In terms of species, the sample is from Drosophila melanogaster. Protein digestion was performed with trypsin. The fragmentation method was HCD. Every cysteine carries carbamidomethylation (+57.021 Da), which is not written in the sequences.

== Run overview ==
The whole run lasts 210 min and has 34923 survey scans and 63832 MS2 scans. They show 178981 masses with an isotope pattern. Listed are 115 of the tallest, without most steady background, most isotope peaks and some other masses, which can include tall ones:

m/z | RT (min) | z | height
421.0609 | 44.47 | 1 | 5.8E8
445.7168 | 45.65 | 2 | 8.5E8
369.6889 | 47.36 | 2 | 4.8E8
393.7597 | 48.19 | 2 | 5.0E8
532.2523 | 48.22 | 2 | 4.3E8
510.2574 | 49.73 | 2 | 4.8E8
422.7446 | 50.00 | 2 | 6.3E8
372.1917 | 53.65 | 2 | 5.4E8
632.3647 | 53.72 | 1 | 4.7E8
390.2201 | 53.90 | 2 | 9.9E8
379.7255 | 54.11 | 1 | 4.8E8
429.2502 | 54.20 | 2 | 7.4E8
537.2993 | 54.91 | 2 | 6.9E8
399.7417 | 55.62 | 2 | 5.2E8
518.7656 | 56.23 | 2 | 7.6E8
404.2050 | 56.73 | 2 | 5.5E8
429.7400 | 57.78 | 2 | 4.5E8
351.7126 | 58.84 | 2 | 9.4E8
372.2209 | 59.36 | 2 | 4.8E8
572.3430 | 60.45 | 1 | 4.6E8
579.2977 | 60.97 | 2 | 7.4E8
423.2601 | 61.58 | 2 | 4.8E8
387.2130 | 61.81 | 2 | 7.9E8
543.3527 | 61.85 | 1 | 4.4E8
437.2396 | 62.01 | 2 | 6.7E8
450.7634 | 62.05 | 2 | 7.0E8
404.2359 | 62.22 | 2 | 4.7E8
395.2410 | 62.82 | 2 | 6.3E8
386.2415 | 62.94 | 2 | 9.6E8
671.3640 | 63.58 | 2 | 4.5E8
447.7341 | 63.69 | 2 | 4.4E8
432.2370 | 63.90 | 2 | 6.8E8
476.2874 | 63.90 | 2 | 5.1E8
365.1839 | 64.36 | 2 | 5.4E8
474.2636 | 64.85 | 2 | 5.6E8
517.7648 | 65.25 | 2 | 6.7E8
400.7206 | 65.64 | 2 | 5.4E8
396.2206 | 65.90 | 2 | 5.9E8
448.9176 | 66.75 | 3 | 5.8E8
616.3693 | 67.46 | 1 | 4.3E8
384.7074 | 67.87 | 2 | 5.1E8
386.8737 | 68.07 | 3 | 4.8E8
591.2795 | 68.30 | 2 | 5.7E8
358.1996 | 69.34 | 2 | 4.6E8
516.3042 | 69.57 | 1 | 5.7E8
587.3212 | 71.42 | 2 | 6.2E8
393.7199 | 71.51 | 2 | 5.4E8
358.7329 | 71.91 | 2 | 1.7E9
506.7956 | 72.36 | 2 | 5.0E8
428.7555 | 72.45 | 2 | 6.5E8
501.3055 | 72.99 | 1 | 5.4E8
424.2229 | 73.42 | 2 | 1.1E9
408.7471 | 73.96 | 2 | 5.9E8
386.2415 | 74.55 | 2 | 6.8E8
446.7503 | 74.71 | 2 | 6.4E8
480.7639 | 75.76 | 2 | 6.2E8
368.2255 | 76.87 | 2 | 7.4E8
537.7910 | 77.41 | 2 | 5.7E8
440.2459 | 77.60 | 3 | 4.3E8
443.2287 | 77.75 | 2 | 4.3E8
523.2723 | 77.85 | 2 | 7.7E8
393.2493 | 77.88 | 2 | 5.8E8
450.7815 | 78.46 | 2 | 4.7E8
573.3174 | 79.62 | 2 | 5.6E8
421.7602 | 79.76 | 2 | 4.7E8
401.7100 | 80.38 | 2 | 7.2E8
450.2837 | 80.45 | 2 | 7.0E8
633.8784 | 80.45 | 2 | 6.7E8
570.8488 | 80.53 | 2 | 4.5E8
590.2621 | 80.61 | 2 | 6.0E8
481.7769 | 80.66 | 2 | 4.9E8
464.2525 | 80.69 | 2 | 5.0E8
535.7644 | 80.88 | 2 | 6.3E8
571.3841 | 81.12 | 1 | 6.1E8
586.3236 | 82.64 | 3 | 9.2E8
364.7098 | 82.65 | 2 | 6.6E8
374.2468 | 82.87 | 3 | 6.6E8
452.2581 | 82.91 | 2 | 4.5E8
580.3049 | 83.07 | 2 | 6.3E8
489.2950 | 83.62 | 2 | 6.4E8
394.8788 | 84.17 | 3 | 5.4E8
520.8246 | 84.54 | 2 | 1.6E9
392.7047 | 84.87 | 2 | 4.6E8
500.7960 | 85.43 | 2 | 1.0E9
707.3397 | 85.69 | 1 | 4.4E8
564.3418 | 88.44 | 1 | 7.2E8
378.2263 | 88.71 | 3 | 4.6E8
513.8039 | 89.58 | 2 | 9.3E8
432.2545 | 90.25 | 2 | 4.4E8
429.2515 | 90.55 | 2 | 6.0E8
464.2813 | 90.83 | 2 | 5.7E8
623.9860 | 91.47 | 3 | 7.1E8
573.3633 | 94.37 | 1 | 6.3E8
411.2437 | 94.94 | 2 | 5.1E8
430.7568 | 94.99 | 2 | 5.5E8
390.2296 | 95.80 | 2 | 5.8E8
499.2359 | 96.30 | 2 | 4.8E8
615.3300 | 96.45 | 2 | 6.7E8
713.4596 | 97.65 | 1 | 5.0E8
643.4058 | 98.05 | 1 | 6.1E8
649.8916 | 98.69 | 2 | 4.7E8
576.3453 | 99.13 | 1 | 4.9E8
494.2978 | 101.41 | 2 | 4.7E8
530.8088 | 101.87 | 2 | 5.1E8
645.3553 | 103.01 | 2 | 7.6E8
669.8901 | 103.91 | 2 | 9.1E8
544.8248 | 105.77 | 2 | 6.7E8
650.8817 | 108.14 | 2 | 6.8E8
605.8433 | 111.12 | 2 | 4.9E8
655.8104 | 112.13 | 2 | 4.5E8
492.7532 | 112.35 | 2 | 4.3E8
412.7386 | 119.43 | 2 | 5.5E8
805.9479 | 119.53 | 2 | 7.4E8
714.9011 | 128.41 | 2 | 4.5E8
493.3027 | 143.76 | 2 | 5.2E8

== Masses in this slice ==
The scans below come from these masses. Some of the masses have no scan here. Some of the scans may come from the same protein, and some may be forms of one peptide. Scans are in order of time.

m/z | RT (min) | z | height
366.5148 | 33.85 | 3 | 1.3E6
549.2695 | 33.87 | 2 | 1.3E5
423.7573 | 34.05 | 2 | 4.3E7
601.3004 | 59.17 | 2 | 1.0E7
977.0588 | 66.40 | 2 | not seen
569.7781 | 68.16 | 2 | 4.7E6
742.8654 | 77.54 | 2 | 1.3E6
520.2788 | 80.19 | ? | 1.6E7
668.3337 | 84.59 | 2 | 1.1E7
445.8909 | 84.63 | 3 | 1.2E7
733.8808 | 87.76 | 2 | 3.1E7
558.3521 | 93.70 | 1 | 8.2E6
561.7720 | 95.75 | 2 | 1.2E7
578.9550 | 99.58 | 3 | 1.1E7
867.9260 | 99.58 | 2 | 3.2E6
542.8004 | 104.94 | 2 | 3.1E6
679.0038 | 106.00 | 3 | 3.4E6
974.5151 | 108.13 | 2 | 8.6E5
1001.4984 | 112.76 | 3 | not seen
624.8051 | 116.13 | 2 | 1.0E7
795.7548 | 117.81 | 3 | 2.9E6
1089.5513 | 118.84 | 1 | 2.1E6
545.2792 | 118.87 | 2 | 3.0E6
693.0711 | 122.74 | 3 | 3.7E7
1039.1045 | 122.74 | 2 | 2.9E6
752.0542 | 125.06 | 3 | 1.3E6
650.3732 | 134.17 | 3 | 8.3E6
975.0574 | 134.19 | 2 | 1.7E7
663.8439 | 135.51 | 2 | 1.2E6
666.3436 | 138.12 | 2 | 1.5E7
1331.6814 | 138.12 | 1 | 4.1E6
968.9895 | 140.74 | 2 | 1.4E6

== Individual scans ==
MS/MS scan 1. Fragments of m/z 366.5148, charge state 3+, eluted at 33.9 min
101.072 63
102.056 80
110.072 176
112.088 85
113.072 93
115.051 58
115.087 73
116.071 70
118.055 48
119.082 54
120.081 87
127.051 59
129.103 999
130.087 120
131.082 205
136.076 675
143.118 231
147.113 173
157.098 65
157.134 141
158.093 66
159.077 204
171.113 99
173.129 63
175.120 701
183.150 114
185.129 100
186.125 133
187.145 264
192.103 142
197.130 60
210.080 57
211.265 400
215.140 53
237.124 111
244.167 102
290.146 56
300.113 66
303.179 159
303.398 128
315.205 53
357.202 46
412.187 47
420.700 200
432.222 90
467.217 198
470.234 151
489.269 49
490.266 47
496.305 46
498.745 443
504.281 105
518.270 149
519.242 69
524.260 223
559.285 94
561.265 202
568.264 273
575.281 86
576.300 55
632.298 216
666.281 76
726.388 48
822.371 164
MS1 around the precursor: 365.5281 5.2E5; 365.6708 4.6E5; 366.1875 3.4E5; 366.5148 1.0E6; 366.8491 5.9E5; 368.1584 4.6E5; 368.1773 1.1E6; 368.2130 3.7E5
Top candidate: TGVCRPHDR (0.99)
From: Serine hydroxymethyltransferase (Shmt, Q9W457)
Peak assignments: 175.120 y1 | 290.146 y2 | 524.260 y4 | 420.700 y6^2+ | 470.234 y7^2+ | 498.745 y8^2+ | 159.077 b2 | 158.093 y1-17 | 412.187 y6-17^2+ | 131.082 a2 | 110.072 imm. H | 112.088 imm. R-17

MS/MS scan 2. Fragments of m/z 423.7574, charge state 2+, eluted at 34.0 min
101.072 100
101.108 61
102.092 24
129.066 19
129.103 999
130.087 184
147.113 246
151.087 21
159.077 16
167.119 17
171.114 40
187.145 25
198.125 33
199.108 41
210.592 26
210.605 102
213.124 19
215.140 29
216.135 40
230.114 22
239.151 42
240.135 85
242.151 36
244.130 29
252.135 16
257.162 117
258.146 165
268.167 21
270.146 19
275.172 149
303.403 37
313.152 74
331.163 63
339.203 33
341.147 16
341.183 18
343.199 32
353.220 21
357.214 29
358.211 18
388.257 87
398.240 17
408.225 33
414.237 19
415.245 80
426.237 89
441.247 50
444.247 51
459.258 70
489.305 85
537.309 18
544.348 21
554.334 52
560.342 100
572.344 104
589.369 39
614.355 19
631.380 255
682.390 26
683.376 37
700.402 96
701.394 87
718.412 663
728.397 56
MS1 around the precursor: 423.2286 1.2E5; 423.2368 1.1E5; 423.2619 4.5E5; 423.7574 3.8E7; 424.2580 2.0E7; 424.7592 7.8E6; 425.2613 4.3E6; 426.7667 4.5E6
Top candidate: no confident match

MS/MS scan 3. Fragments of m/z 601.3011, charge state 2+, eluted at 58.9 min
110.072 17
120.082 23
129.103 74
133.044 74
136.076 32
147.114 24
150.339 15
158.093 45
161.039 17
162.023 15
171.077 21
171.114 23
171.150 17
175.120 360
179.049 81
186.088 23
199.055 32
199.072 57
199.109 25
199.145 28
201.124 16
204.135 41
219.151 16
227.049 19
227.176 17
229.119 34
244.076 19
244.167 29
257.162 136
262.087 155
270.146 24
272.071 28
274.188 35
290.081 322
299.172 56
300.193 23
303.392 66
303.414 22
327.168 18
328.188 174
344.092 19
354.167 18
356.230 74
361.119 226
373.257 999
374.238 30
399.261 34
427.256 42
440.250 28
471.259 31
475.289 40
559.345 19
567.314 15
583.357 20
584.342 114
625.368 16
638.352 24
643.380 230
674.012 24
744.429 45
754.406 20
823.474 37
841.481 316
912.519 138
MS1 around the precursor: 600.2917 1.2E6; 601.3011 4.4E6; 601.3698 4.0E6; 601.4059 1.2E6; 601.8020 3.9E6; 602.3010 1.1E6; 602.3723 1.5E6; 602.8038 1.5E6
Top candidate: CEAPTPATGIGK (0.99)
From: Probable 2-oxoadipate dehydrogenase complex component E1 homolog (Oadh, Q9VA02)
Peak assignments: 147.114 y1 | 204.135 y2 | 374.238 y4 | 475.289 y5 | 643.380 y7 | 744.429 y8 | 841.481 y9 | 912.519 y10 | 290.081 b2 | 361.119 b3 | 129.103 y1-18 | 300.193 y3-17 | 356.230 y4-18 | 625.368 y7-18 | 823.474 y9-18 | 272.071 b2-18 | 133.044 a1 | 262.087 a2 | 270.146 internal-APT | 327.168 internal-PATG | 440.250 internal-PATGI

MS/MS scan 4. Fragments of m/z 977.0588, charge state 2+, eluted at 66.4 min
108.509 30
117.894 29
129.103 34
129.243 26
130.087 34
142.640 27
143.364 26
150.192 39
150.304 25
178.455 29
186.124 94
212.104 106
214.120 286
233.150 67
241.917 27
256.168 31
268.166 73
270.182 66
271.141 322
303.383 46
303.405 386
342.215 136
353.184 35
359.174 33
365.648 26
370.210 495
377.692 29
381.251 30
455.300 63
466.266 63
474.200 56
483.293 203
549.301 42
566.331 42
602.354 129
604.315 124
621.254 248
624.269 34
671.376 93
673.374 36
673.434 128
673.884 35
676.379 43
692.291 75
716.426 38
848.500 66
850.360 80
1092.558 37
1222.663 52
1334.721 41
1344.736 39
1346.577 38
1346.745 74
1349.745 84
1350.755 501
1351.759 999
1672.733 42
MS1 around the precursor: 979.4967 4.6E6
Top candidate: unassigned

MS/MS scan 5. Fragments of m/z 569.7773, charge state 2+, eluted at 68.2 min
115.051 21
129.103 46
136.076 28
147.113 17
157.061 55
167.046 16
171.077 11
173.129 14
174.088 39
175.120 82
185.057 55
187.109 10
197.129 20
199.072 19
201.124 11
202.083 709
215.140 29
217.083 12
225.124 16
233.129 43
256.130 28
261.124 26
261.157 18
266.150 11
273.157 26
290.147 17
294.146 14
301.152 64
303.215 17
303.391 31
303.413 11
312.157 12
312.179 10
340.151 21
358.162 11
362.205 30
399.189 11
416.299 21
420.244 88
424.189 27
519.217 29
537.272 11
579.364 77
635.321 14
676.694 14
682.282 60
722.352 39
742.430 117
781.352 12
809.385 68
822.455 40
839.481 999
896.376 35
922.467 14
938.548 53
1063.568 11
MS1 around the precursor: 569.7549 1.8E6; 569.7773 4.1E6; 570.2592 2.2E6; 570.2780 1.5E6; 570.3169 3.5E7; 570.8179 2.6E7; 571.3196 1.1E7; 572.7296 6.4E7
Top candidate: ESLSSCLTNK (0.90)
From: Serine hydroxymethyltransferase (Shmt, Q9W457)
Peak assignments: 147.113 y1 | 261.157 y2 | 362.205 y3 | 635.321 y5 | 722.352 y6 | 809.385 y7 | 922.467 y8 | 217.083 b2 | 129.103 y1-18 | 199.072 b2-18 | 312.157 b3-18 | 399.189 b4-18

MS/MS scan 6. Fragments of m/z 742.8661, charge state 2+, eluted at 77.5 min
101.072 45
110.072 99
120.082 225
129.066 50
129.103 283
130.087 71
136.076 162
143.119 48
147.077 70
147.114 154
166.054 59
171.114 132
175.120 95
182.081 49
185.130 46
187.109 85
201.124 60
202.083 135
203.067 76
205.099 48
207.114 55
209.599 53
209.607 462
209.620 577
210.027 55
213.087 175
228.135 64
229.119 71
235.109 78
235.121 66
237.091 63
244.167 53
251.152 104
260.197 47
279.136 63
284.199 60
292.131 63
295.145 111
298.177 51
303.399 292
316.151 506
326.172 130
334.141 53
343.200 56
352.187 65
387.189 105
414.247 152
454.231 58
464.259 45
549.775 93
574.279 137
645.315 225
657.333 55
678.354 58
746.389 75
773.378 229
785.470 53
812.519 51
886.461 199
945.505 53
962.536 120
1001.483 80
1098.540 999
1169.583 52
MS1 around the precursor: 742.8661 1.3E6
Top candidate: SDLAPDIQACPAAR (0.99)
From: Probable cytochrome P450 12b2, mitochondrial (Cyp12b2, Q9V8M2)
Peak assignments: 175.120 y1 | 414.247 y4 | 574.279 y5 | 645.315 y6 | 773.378 y7 | 886.461 y8 | 1001.483 y9 | 1098.540 y10 | 549.775 y10^2+ | 1169.583 y11 | 203.067 b2 | 316.151 b3 | 387.189 b4 | 326.172 internal-PDI | 454.231 internal-PDIQ | 101.072 imm. Q

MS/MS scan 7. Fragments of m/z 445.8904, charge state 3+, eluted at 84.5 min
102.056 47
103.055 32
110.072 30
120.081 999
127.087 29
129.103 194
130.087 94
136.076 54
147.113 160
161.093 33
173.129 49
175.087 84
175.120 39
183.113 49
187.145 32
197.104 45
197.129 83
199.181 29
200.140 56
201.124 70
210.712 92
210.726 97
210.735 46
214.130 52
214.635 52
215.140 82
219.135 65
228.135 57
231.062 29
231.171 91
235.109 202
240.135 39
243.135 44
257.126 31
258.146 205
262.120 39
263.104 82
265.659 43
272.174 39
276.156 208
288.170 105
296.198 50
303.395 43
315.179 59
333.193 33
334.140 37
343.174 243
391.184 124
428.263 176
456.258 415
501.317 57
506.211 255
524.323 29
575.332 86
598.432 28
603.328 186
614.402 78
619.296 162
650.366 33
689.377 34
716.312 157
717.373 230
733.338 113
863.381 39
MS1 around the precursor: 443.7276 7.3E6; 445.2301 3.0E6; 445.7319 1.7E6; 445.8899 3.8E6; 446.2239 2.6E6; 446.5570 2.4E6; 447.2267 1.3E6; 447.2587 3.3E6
Top candidate: GRELFNLDDEK (0.99)
From: Serine hydroxymethyltransferase (Shmt, Q9W457)
Peak assignments: 147.113 y1 | 276.156 y2 | 391.184 y3 | 506.211 y4 | 619.296 y5 | 733.338 y6 | 214.130 b2 | 343.174 b3 | 456.258 b4 | 603.328 b5 | 717.373 b6 | 129.103 y1-18 | 130.087 y1-17 | 258.146 y2-18 | 716.312 y6-17 | 863.381 y7-17 | 197.104 b2-17 | 315.179 a3 | 428.263 a4 | 575.332 a5 | 689.377 a6 | 200.140 internal-NL-28 | 215.140 internal-EL-28 | 228.135 internal-NL | 231.062 internal-DD | 243.135 internal-EL | 262.120 internal-FN | 102.056 imm. E | 120.081 imm. F

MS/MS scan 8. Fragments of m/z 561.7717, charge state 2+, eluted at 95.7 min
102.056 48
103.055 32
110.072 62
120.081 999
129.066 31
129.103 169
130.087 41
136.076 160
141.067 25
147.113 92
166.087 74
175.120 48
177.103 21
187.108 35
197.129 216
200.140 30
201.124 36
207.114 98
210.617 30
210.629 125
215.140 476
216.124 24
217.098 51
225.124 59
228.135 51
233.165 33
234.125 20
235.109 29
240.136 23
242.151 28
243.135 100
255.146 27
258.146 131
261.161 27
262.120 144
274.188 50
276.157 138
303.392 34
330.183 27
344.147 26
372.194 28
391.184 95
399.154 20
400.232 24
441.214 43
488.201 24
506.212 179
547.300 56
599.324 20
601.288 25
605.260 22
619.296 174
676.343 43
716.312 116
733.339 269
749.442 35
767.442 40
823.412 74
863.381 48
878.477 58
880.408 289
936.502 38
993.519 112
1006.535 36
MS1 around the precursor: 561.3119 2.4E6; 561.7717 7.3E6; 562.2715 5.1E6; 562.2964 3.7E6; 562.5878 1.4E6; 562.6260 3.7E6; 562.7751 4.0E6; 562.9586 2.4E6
Compared with scan 7, this peptide measures about 213.12 Da lighter. Recurring here: that scan's y1, y2, y3, y4, y5 and y6. Moved by the same mass: scan 7's b4 to 243.135 (b2 here).
Top candidate: ELFNLDDEK (0.99)
From: Serine hydroxymethyltransferase (Shmt, Q9W457)
Peak assignments: 147.113 y1 | 276.157 y2 | 391.184 y3 | 506.212 y4 | 619.296 y5 | 733.339 y6 | 880.408 y7 | 243.135 b2 | 129.103 y1-18 | 130.087 y1-17 | 258.146 y2-18 | 488.201 y4-18 | 601.288 y5-18 | 716.312 y6-17 | 863.381 y7-17 | 225.124 b2-18 | 372.194 b3-18 | 599.324 b5-18 | 102.056 a1 | 215.140 a2 | 200.140 internal-NL-28 | 228.135 internal-NL | 233.165 internal-LF-28 | 234.125 internal-FN-28 | 261.161 internal-LF | 262.120 internal-FN | 344.147 internal-LDD | 120.081 imm. F

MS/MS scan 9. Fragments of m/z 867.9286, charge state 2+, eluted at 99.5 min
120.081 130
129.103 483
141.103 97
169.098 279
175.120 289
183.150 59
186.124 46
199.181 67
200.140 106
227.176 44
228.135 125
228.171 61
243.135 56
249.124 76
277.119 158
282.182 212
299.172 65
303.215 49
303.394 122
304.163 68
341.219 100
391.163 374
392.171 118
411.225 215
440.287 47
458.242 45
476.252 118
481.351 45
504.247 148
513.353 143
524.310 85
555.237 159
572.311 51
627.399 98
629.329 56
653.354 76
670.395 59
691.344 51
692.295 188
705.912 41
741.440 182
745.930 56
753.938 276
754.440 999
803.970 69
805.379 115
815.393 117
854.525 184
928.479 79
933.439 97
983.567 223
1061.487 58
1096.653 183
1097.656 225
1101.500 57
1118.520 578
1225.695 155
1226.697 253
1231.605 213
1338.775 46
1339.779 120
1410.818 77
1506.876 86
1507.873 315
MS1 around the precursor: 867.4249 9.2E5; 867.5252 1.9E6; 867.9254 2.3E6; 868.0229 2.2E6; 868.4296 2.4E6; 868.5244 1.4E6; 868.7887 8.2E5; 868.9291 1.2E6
Top candidate: FENLIGQQLHYCGR (0.99)
From: Probable 2-oxoadipate dehydrogenase complex component E1 homolog (Oadh, Q9VA02)
Peak assignments: 175.120 y1 | 392.171 y3 | 555.237 y4 | 692.295 y5 | 805.379 y6 | 933.439 y7 | 1118.520 y9 | 1231.605 y10 | 277.119 b2 | 391.163 b3 | 504.247 b4 | 1101.500 y9-17 | 249.124 a2 | 476.252 a4 | 299.172 internal-IGQ | 341.219 internal-NLI | 120.081 imm. F
Looks chimeric with: KVPALELELNNPIKR (2+), giving 228.171 b2 | 303.215 y2 | 513.353 y4 | 627.399 y5 | 741.440 y6 | 854.525 y7 | 983.567 y8 | 1096.653 y9 | 1225.695 y10 | 1338.775 y11 | 1506.876 y13

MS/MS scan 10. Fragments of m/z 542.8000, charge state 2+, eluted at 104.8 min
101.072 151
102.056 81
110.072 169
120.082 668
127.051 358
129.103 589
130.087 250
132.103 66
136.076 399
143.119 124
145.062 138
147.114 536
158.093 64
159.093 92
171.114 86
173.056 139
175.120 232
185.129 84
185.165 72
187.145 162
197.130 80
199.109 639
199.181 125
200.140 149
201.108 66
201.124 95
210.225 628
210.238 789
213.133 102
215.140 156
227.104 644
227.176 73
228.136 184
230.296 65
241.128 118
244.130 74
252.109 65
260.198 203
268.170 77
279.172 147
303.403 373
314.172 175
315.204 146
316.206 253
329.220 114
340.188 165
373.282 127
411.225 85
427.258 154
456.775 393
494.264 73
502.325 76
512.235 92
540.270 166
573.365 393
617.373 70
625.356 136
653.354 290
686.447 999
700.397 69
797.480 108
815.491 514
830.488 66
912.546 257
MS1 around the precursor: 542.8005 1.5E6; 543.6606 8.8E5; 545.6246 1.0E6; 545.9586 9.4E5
Top candidate: GDPELAELIK (0.99)
From: Serine hydroxymethyltransferase (Shmt, Q9W457)
Peak assignments: 147.114 y1 | 260.198 y2 | 373.282 y3 | 502.325 y4 | 573.365 y5 | 686.447 y6 | 815.491 y7 | 912.546 y8 | 456.775 y8^2+ | 173.056 b2 | 512.235 b5 | 129.103 y1-18 | 130.087 y1-17 | 797.480 y7-18 | 145.062 a2 | 314.172 internal-ELA | 340.188 internal-PEL | 411.225 internal-PELA | 427.258 internal-LAEL | 540.270 internal-PELAE | 653.354 internal-PELAEL | 102.056 imm. E

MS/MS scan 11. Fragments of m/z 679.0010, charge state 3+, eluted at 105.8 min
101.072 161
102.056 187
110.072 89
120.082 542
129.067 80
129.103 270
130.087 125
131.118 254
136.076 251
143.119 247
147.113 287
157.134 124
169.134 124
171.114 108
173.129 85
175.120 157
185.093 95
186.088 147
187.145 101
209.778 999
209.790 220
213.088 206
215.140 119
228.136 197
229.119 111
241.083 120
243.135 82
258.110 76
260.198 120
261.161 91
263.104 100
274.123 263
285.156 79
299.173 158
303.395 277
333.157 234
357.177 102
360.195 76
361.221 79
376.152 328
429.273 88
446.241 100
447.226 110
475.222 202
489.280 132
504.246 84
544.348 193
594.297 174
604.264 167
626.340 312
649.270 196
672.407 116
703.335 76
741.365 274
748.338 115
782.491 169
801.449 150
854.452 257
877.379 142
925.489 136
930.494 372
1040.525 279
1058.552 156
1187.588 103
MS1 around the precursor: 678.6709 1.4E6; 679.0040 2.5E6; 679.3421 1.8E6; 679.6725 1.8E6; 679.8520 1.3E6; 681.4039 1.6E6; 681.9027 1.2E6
Top candidate: not identified
Seems to contain ions of: GLFDALDHQSVR (2+), giving 171.114 b2 | 175.120 y1 | 361.221 y3 | 489.280 y4 | 504.246 b5 | 626.340 y5 | 741.365 y6 | 854.452 y7 | 925.489 y8 | 1187.588 y10

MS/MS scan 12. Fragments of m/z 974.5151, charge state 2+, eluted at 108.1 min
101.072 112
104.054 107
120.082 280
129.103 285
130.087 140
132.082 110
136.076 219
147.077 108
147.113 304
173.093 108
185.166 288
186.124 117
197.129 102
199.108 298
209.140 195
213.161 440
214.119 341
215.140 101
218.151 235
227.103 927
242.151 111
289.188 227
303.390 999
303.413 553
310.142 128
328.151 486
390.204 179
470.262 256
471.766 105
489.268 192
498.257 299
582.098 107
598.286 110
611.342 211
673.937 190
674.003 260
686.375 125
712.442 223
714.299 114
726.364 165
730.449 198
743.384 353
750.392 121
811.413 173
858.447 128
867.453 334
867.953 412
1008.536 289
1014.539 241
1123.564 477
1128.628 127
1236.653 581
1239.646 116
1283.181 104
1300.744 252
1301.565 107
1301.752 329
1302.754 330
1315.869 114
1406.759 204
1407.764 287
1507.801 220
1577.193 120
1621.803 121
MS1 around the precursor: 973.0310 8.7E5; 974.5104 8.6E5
Top candidate: VNPETGIIDYDKLAEAAK as its M+1 isotope (0.99)
From: Serine hydroxymethyltransferase (Shmt, Q9W457)
Peak assignments: 147.113 y1 | 218.151 y2 | 289.188 y3 | 489.268 y5 | 730.449 y7 | 1008.536 y9 | 1123.564 y10 | 1236.653 y11 | 1406.759 y13 | 1507.801 y14 | 867.453 y16^2+ | 214.119 b2 | 598.286 b6 | 129.103 y1-18 | 130.087 y1-17 | 712.442 y7-18 | 858.447 y16-18^2+ | 186.124 a2 | 310.142 internal-PET-18 | 328.151 internal-PET | 498.257 internal-PETGI | 611.342 internal-PETGII | 136.076 imm. Y | 867.953 y16^2+ M+1 | 1407.764 y13 M+1

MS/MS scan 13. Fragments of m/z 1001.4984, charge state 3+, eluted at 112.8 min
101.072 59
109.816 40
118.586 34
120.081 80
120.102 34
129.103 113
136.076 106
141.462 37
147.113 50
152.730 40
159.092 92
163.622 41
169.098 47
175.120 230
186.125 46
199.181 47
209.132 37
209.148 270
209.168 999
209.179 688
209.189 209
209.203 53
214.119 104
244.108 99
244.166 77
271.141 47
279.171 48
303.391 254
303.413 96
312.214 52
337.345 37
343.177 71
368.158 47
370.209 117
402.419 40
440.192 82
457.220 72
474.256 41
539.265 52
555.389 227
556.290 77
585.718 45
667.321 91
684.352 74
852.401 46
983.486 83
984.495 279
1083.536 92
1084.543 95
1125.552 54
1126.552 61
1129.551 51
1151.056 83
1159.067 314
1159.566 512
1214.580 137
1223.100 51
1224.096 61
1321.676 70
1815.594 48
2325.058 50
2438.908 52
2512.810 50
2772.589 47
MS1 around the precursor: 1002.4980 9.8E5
Top candidate: WGVNVQPYSGSPANLAVYTGVCRPHDR as its M+2 isotope (0.60)
From: Serine hydroxymethyltransferase (Shmt, Q9W457), if the peptide is right
Peak assignments: 175.120 y1 | 1159.067 y21^2+ | 1223.100 y22^2+ | 244.108 b2 | 343.177 b3 | 457.220 b4 | 556.290 b5 | 684.352 b6 | 1214.580 y22-17^2+ | 440.192 b4-17 | 539.265 b5-17 | 667.321 b6-17 | 271.141 internal-GVN | 370.209 internal-GVNV | 101.072 imm. Q | 136.076 imm. Y | 159.092 imm. W | 1159.566 y21^2+ M+1

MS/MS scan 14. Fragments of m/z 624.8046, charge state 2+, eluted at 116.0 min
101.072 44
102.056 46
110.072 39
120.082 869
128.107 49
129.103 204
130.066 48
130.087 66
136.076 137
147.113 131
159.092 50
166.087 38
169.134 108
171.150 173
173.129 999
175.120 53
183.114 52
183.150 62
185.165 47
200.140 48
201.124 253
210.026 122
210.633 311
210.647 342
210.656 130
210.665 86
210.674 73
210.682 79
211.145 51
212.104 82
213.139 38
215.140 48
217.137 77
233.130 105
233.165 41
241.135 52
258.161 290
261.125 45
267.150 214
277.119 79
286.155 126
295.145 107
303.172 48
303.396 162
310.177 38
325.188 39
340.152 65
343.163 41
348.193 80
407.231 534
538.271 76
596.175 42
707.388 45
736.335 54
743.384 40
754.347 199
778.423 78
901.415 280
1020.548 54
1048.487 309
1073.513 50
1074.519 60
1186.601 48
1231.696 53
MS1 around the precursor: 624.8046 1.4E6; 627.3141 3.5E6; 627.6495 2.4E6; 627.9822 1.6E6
Top candidate: SIFFESMPYK (0.99)
From: Serine hydroxymethyltransferase (Shmt, Q9W457)
Peak assignments: 147.113 y1 | 310.177 y2 | 407.231 y3 | 538.271 y4 | 754.347 y6 | 901.415 y7 | 1048.487 y8 | 201.124 b2 | 348.193 b3 | 129.103 y1-18 | 130.087 y1-17 | 736.335 y6-18 | 183.114 b2-18 | 173.129 a2 | 233.130 internal-PY-28 | 261.125 internal-PY | 267.150 internal-FF-28 | 277.119 internal-FE | 295.145 internal-FF | 102.056 imm. E | 120.082 imm. F | 136.076 imm. Y

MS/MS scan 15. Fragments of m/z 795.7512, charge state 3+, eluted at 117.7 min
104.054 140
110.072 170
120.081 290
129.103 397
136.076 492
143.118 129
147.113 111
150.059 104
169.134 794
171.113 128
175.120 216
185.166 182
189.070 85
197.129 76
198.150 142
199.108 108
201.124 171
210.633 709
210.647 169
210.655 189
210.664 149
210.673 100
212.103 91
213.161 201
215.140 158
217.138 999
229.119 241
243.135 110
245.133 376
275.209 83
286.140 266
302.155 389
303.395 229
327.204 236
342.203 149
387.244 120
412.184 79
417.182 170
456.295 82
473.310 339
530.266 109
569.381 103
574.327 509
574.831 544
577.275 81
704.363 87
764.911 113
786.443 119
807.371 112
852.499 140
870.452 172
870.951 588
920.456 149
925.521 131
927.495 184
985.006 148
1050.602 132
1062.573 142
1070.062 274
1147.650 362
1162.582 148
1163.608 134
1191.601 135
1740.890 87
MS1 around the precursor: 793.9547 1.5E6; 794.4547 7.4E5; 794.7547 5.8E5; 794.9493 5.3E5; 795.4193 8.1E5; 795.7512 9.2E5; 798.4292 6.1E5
Top candidate: IMGLDLPDGGHLTHGFFTPTKK as its M+3 isotope (0.90)
From: Serine hydroxymethyltransferase (Shmt, Q9W457)
Peak assignments: 147.113 y1 | 275.209 y2 | 473.310 y4 | 925.521 y8 | 1062.573 y9 | 870.452 y16^2+ | 245.133 b2 | 302.155 b3 | 530.266 b5 | 129.103 y1-18 | 217.138 a2 | 286.140 internal-GLD | 327.204 internal-PTK | 342.203 internal-LDL | 417.182 internal-MGLD | 577.275 internal-PDGGHL | 104.054 imm. M | 110.072 imm. H | 120.081 imm. F | 870.951 y16^2+ M+1

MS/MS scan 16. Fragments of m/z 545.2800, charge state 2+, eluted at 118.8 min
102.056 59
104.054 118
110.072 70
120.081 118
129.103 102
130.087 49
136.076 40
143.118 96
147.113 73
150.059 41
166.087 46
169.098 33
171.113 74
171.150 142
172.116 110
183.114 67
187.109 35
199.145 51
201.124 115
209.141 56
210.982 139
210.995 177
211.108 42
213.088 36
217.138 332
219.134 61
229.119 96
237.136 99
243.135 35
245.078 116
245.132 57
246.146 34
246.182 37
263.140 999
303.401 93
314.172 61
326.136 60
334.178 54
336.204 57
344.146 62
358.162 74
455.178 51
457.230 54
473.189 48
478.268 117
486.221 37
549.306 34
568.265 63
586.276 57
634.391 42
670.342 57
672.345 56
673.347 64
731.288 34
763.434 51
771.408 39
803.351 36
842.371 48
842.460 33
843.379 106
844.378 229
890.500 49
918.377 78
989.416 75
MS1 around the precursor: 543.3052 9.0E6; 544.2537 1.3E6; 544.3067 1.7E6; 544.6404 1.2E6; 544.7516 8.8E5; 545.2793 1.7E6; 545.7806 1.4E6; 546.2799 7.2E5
Top candidate: EVDEIVAAPF (0.99)
From: Probable 2-oxoadipate dehydrogenase complex component E1 homolog (Oadh, Q9VA02)
Peak assignments: 166.087 y1 | 263.140 y2 | 334.178 y3 | 229.119 b2 | 344.146 b3 | 473.189 b4 | 586.276 b5 | 211.108 b2-18 | 326.136 b3-18 | 455.178 b4-18 | 568.265 b5-18 | 102.056 a1 | 201.124 a2 | 358.162 internal-DEI | 457.230 internal-VDEI | 120.081 imm. F

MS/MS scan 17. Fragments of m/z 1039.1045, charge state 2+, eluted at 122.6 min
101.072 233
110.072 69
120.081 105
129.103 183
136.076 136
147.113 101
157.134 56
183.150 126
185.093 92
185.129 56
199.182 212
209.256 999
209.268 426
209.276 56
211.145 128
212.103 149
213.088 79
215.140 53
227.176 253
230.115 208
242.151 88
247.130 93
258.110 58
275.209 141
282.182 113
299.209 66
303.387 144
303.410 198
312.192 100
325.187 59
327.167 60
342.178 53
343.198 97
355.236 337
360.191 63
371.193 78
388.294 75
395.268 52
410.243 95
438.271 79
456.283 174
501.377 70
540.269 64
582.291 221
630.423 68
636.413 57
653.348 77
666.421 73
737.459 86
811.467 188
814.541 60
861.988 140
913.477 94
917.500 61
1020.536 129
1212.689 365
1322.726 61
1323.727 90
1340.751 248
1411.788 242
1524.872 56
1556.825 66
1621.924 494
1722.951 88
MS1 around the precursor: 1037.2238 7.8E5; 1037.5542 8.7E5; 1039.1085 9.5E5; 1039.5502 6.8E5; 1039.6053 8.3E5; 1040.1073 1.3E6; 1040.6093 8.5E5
Top candidate: LLQTPLAQGDPELAELIKK (0.99)
From: Serine hydroxymethyltransferase (Shmt, Q9W457)
Peak assignments: 147.113 y1 | 275.209 y2 | 388.294 y3 | 501.377 y4 | 630.423 y5 | 814.541 y7 | 1212.689 y11 | 1340.751 y12 | 1411.788 y13 | 1524.872 y14 | 1621.924 y15 | 811.467 y15^2+ | 861.988 y16^2+ | 227.176 b2 | 355.236 b3 | 456.283 b4 | 666.421 b6 | 737.459 b7 | 129.103 y1-18 | 1322.726 y12-18 | 1323.727 y12-17 | 917.500 y17-17^2+ | 438.271 b4-18 | 1020.536 b10-17 | 199.182 a2 | 157.134 internal-LA-28 | 183.150 internal-PL-28 | 185.093 internal-DP-28 | 185.129 internal-LA | 211.145 internal-PL | 212.103 internal-QT-18 | 213.088 internal-DP | 230.115 internal-QT | 242.151 internal-LQ | 282.182 internal-PLA | 312.192 internal-TPL | 325.187 internal-LQT-18 | 327.167 internal-QTP | 343.198 internal-LQT | 410.243 internal-PLAQ | 540.269 internal-PELAE | 582.291 internal-PLAQGD | 101.072 imm. Q

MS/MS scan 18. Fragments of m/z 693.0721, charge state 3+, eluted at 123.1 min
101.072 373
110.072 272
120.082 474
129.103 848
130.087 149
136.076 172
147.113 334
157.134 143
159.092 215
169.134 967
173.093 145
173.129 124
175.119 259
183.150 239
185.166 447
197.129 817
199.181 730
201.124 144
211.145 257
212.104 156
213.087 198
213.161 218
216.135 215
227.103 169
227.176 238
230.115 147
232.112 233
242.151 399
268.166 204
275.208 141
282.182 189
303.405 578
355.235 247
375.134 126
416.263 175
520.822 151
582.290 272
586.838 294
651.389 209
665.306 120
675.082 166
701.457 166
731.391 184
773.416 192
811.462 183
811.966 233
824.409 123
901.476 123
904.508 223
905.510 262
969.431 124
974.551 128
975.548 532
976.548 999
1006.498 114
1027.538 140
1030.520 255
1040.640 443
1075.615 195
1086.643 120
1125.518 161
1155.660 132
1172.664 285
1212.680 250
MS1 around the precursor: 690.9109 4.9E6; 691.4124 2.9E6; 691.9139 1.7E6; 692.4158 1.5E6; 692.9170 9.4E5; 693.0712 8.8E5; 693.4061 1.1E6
The same neutral mass as scan 17, in a different charge state. The peaks in common include scan 17's b2, b3, y1, y2, y11 and y15^2+.
Top candidate: LLQTPLAQGDPELAELIKK (0.99)
From: Serine hydroxymethyltransferase (Shmt, Q9W457)
Peak assignments: 147.113 y1 | 275.208 y2 | 701.457 y6 | 1040.640 y9 | 520.822 y9^2+ | 1155.660 y10 | 1212.680 y11 | 811.462 y15^2+ | 227.176 b2 | 355.235 b3 | 129.103 y1-18 | 130.087 y1-17 | 905.510 b9-17 | 199.181 a2 | 282.182 internal-PLA | 582.290 internal-PLAQGD | 101.072 imm. Q | 811.966 y15^2+ M+1

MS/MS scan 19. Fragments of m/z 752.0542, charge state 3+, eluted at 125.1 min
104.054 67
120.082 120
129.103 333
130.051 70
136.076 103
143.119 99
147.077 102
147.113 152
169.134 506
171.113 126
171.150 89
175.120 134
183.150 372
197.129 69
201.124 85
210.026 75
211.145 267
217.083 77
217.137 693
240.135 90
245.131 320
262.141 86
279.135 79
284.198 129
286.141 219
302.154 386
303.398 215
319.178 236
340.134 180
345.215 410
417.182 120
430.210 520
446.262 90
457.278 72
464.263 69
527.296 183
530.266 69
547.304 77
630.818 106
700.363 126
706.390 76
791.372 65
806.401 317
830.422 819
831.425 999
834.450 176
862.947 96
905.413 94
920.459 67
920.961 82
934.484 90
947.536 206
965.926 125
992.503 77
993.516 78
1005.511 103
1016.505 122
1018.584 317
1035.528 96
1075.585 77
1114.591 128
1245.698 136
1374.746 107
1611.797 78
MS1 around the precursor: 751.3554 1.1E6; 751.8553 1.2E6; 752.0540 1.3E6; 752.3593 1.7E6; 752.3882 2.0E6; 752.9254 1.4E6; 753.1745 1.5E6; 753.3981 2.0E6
Top candidate: IMGLDLPDGGHLTHGFFTPTK (0.99)
From: Serine hydroxymethyltransferase (Shmt, Q9W457)
Peak assignments: 147.113 y1 | 345.215 y3 | 446.262 y4 | 934.484 y8 | 1035.528 y9 | 700.363 y13^2+ | 1611.797 y15 | 806.401 y15^2+ | 862.947 y16^2+ | 920.459 y17^2+ | 1005.511 y19^2+ | 245.131 b2 | 302.154 b3 | 530.266 b5 | 129.103 y1-18 | 217.137 a2 | 286.141 internal-GLD | 417.182 internal-MGLD | 104.054 imm. M | 120.082 imm. F | 920.961 y17^2+ M+1

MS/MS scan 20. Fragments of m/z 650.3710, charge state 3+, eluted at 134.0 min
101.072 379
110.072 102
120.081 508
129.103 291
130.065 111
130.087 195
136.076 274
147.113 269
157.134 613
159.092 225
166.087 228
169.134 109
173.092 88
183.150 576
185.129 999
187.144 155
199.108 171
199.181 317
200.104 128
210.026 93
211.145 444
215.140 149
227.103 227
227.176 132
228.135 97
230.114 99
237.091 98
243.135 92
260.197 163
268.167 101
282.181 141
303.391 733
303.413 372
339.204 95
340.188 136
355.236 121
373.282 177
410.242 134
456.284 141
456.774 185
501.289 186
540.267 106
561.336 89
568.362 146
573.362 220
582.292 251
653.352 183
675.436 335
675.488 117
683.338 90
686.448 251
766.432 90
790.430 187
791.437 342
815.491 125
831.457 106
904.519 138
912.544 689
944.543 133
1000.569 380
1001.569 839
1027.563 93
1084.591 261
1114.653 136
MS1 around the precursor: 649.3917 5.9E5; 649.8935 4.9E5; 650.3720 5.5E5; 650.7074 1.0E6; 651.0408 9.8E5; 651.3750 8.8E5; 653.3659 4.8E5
Relative to scan 17, the neutral mass is about 128.10 Da lighter. The peaks in common include scan 17's b2, b3, b4 and y1. Moved by the same mass: that scan's y3 to 260.197 (y2 here), y4 to 373.282 (y3 here), y7 to 686.448 (y6 here), y11 to 1084.591 (y10 here).
Top candidate: LLQTPLAQGDPELAELIK (0.99)
From: Serine hydroxymethyltransferase (Shmt, Q9W457)
Peak assignments: 147.113 y1 | 260.197 y2 | 373.282 y3 | 187.144 y3^2+ | 573.362 y5 | 686.448 y6 | 815.491 y7 | 912.544 y8 | 456.774 y8^2+ | 1027.563 y9 | 1084.591 y10 | 227.176 b2 | 355.236 b3 | 456.284 b4 | 129.103 y1-18 | 130.087 y1-17 | 904.519 b9-18 | 199.181 a2 | 282.181 internal-PLA | 340.188 internal-PEL | 410.242 internal-PLAQ | 540.267 internal-PELAE | 582.292 internal-PLAQGD | 653.352 internal-PELAEL | 101.072 imm. Q

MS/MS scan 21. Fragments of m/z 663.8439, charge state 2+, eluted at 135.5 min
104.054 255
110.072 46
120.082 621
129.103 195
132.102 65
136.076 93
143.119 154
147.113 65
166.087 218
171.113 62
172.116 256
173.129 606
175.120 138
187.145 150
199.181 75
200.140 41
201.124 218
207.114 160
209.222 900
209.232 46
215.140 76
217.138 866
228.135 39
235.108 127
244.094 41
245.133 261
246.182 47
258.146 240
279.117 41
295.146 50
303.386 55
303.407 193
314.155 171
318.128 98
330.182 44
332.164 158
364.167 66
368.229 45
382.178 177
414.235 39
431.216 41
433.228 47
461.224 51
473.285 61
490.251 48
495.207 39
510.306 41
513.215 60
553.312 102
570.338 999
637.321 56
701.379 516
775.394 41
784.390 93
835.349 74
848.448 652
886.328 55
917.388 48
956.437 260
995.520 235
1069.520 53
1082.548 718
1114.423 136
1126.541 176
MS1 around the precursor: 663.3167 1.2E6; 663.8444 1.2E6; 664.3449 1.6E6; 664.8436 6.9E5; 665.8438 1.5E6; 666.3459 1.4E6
Top candidate: MLSFFMPGGALR (0.99)
From: Probable cytochrome P450 12b2, mitochondrial (Cyp12b2, Q9V8M2)
Peak assignments: 175.120 y1 | 473.285 y5 | 570.338 y6 | 701.379 y7 | 848.448 y8 | 995.520 y9 | 1082.548 y10 | 245.133 b2 | 332.164 b3 | 553.312 y6-17 | 314.155 b3-18 | 461.224 b4-18 | 217.138 a2 | 173.129 internal-LS-28 | 201.124 internal-LS | 207.114 internal-SF-28 | 235.108 internal-SF | 279.117 internal-FM | 295.146 internal-FF | 364.167 internal-SFF-18 | 382.178 internal-SFF | 513.215 internal-SFFM | 104.054 imm. M | 120.082 imm. F

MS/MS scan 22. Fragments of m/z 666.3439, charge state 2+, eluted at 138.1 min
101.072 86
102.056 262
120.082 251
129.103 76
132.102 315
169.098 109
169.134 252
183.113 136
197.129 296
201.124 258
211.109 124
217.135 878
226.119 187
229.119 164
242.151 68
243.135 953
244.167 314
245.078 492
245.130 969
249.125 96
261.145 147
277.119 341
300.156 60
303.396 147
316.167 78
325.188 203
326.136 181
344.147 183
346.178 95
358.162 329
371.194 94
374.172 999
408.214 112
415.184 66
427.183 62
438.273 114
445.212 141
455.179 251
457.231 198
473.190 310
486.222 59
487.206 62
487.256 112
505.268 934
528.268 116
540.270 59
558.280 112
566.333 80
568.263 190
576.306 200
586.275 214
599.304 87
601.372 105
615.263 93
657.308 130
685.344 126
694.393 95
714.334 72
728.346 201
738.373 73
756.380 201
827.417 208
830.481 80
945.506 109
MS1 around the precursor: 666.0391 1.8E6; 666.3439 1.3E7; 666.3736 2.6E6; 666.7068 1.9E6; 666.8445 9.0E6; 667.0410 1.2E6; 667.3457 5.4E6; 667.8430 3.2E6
Against scan 16, this peptide measures about 242.13 Da heavier. Shared peaks include that scan's b2, b3, b4 and b5. Moved by the same mass: that scan's y1 to 408.214 (y3 here), y2 to 505.268 (y4 here), y3 to 576.306 (y5 here).
Top candidate: EVDEIVAAPFEL (0.99)
From: Probable 2-oxoadipate dehydrogenase complex component E1 homolog (Oadh, Q9VA02)
Peak assignments: 132.102 y1 | 261.145 y2 | 408.214 y3 | 505.268 y4 | 576.306 y5 | 229.119 b2 | 344.147 b3 | 473.190 b4 | 586.275 b5 | 685.344 b6 | 756.380 b7 | 827.417 b8 | 243.135 y2-18 | 487.256 y4-18 | 211.109 b2-18 | 326.136 b3-18 | 455.179 b4-18 | 568.263 b5-18 | 738.373 b7-18 | 102.056 a1 | 201.124 a2 | 558.280 a5 | 169.098 internal-AP | 217.135 internal-PF-28 | 242.151 internal-VAA | 245.078 internal-DE | 245.130 internal-PF | 249.125 internal-FE-28 | 277.119 internal-FE | 316.167 internal-APF | 358.162 internal-DEI | 374.172 internal-PFE | 445.212 internal-APFE | 457.231 internal-VDEI | 120.082 imm. F

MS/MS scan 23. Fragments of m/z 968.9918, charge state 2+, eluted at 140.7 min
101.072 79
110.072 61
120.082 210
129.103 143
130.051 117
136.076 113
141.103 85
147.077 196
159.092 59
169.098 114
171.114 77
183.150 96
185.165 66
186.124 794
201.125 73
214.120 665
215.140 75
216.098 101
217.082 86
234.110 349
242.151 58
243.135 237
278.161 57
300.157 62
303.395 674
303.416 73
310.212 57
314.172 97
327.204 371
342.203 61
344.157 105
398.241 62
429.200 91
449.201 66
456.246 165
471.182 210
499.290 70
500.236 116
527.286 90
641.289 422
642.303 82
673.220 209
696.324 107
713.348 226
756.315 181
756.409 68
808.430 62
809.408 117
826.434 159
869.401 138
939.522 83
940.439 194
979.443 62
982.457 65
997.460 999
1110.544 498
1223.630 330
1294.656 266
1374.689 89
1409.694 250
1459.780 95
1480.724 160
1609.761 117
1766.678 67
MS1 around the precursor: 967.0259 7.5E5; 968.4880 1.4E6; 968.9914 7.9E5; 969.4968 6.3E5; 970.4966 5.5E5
Top candidate: unassigned

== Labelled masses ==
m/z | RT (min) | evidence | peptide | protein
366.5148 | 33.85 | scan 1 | TGVCRPHDR | Shmt
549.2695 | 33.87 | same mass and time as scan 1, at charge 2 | TGVCRPHDR | Shmt
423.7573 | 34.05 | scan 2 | unassigned | -
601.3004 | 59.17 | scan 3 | CEAPTPATGIGK | Oadh
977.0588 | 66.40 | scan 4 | unassigned | -
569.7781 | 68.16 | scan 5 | ESLSSCLTNK | Shmt
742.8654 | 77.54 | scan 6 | SDLAPDIQACPAAR | Cyp12b2
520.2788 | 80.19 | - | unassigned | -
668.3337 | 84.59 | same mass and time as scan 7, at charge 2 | GRELFNLDDEK | Shmt
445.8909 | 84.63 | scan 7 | GRELFNLDDEK | Shmt
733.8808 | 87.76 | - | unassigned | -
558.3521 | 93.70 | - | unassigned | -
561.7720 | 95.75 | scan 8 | ELFNLDDEK | Shmt
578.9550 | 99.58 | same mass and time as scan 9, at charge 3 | FENLIGQQLHYCGR | Oadh
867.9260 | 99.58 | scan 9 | FENLIGQQLHYCGR | Oadh
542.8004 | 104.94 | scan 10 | GDPELAELIK | Shmt
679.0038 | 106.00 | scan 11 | unassigned | -
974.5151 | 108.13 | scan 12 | VNPETGIIDYDKLAEAAK as its M+1 isotope | Shmt
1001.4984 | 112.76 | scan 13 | WGVNVQPYSGSPANLAVYTGVCRPHDR as its M+2 isotope (uncertain) | Shmt, if the peptide is right
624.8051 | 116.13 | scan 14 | SIFFESMPYK | Shmt
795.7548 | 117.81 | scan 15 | IMGLDLPDGGHLTHGFFTPTKK as its M+3 isotope | Shmt
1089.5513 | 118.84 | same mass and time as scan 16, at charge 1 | EVDEIVAAPF | Oadh
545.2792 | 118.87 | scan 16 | EVDEIVAAPF | Oadh
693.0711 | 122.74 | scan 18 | LLQTPLAQGDPELAELIKK | Shmt
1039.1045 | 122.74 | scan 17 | LLQTPLAQGDPELAELIKK | Shmt
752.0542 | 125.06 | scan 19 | IMGLDLPDGGHLTHGFFTPTK | Shmt
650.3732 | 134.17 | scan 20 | LLQTPLAQGDPELAELIK | Shmt
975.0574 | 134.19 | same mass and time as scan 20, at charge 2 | LLQTPLAQGDPELAELIK | Shmt
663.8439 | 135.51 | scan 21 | MLSFFMPGGALR | Cyp12b2
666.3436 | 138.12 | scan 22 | EVDEIVAAPFEL | Oadh
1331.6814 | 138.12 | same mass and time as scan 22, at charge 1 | EVDEIVAAPFEL | Oadh
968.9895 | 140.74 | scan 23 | unassigned | -

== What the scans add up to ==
- Scans 1, 5, 7, 8, 10, 12, 14, 15, 17, 18, 19 and 20: 11 peptides of Serine hydroxymethyltransferase (Shmt, Q9W457). These scans cover residues 76-94, 118-127, 155-165, 184-214 and 219-246 of its 537 residues. Scan 13 may belong here too.
- Scans 3, 9, 16 and 22: 4 peptides of Probable 2-oxoadipate dehydrogenase complex component E1 homolog (Oadh, Q9VA02). These scans cover residues 878-903 and 908-919 of its 919 residues.
- Scans 6 and 21: 2 peptides of Probable cytochrome P450 12b2, mitochondrial (Cyp12b2, Q9V8M2). These scans cover residues 64-75 and 449-462 of its 535 residues.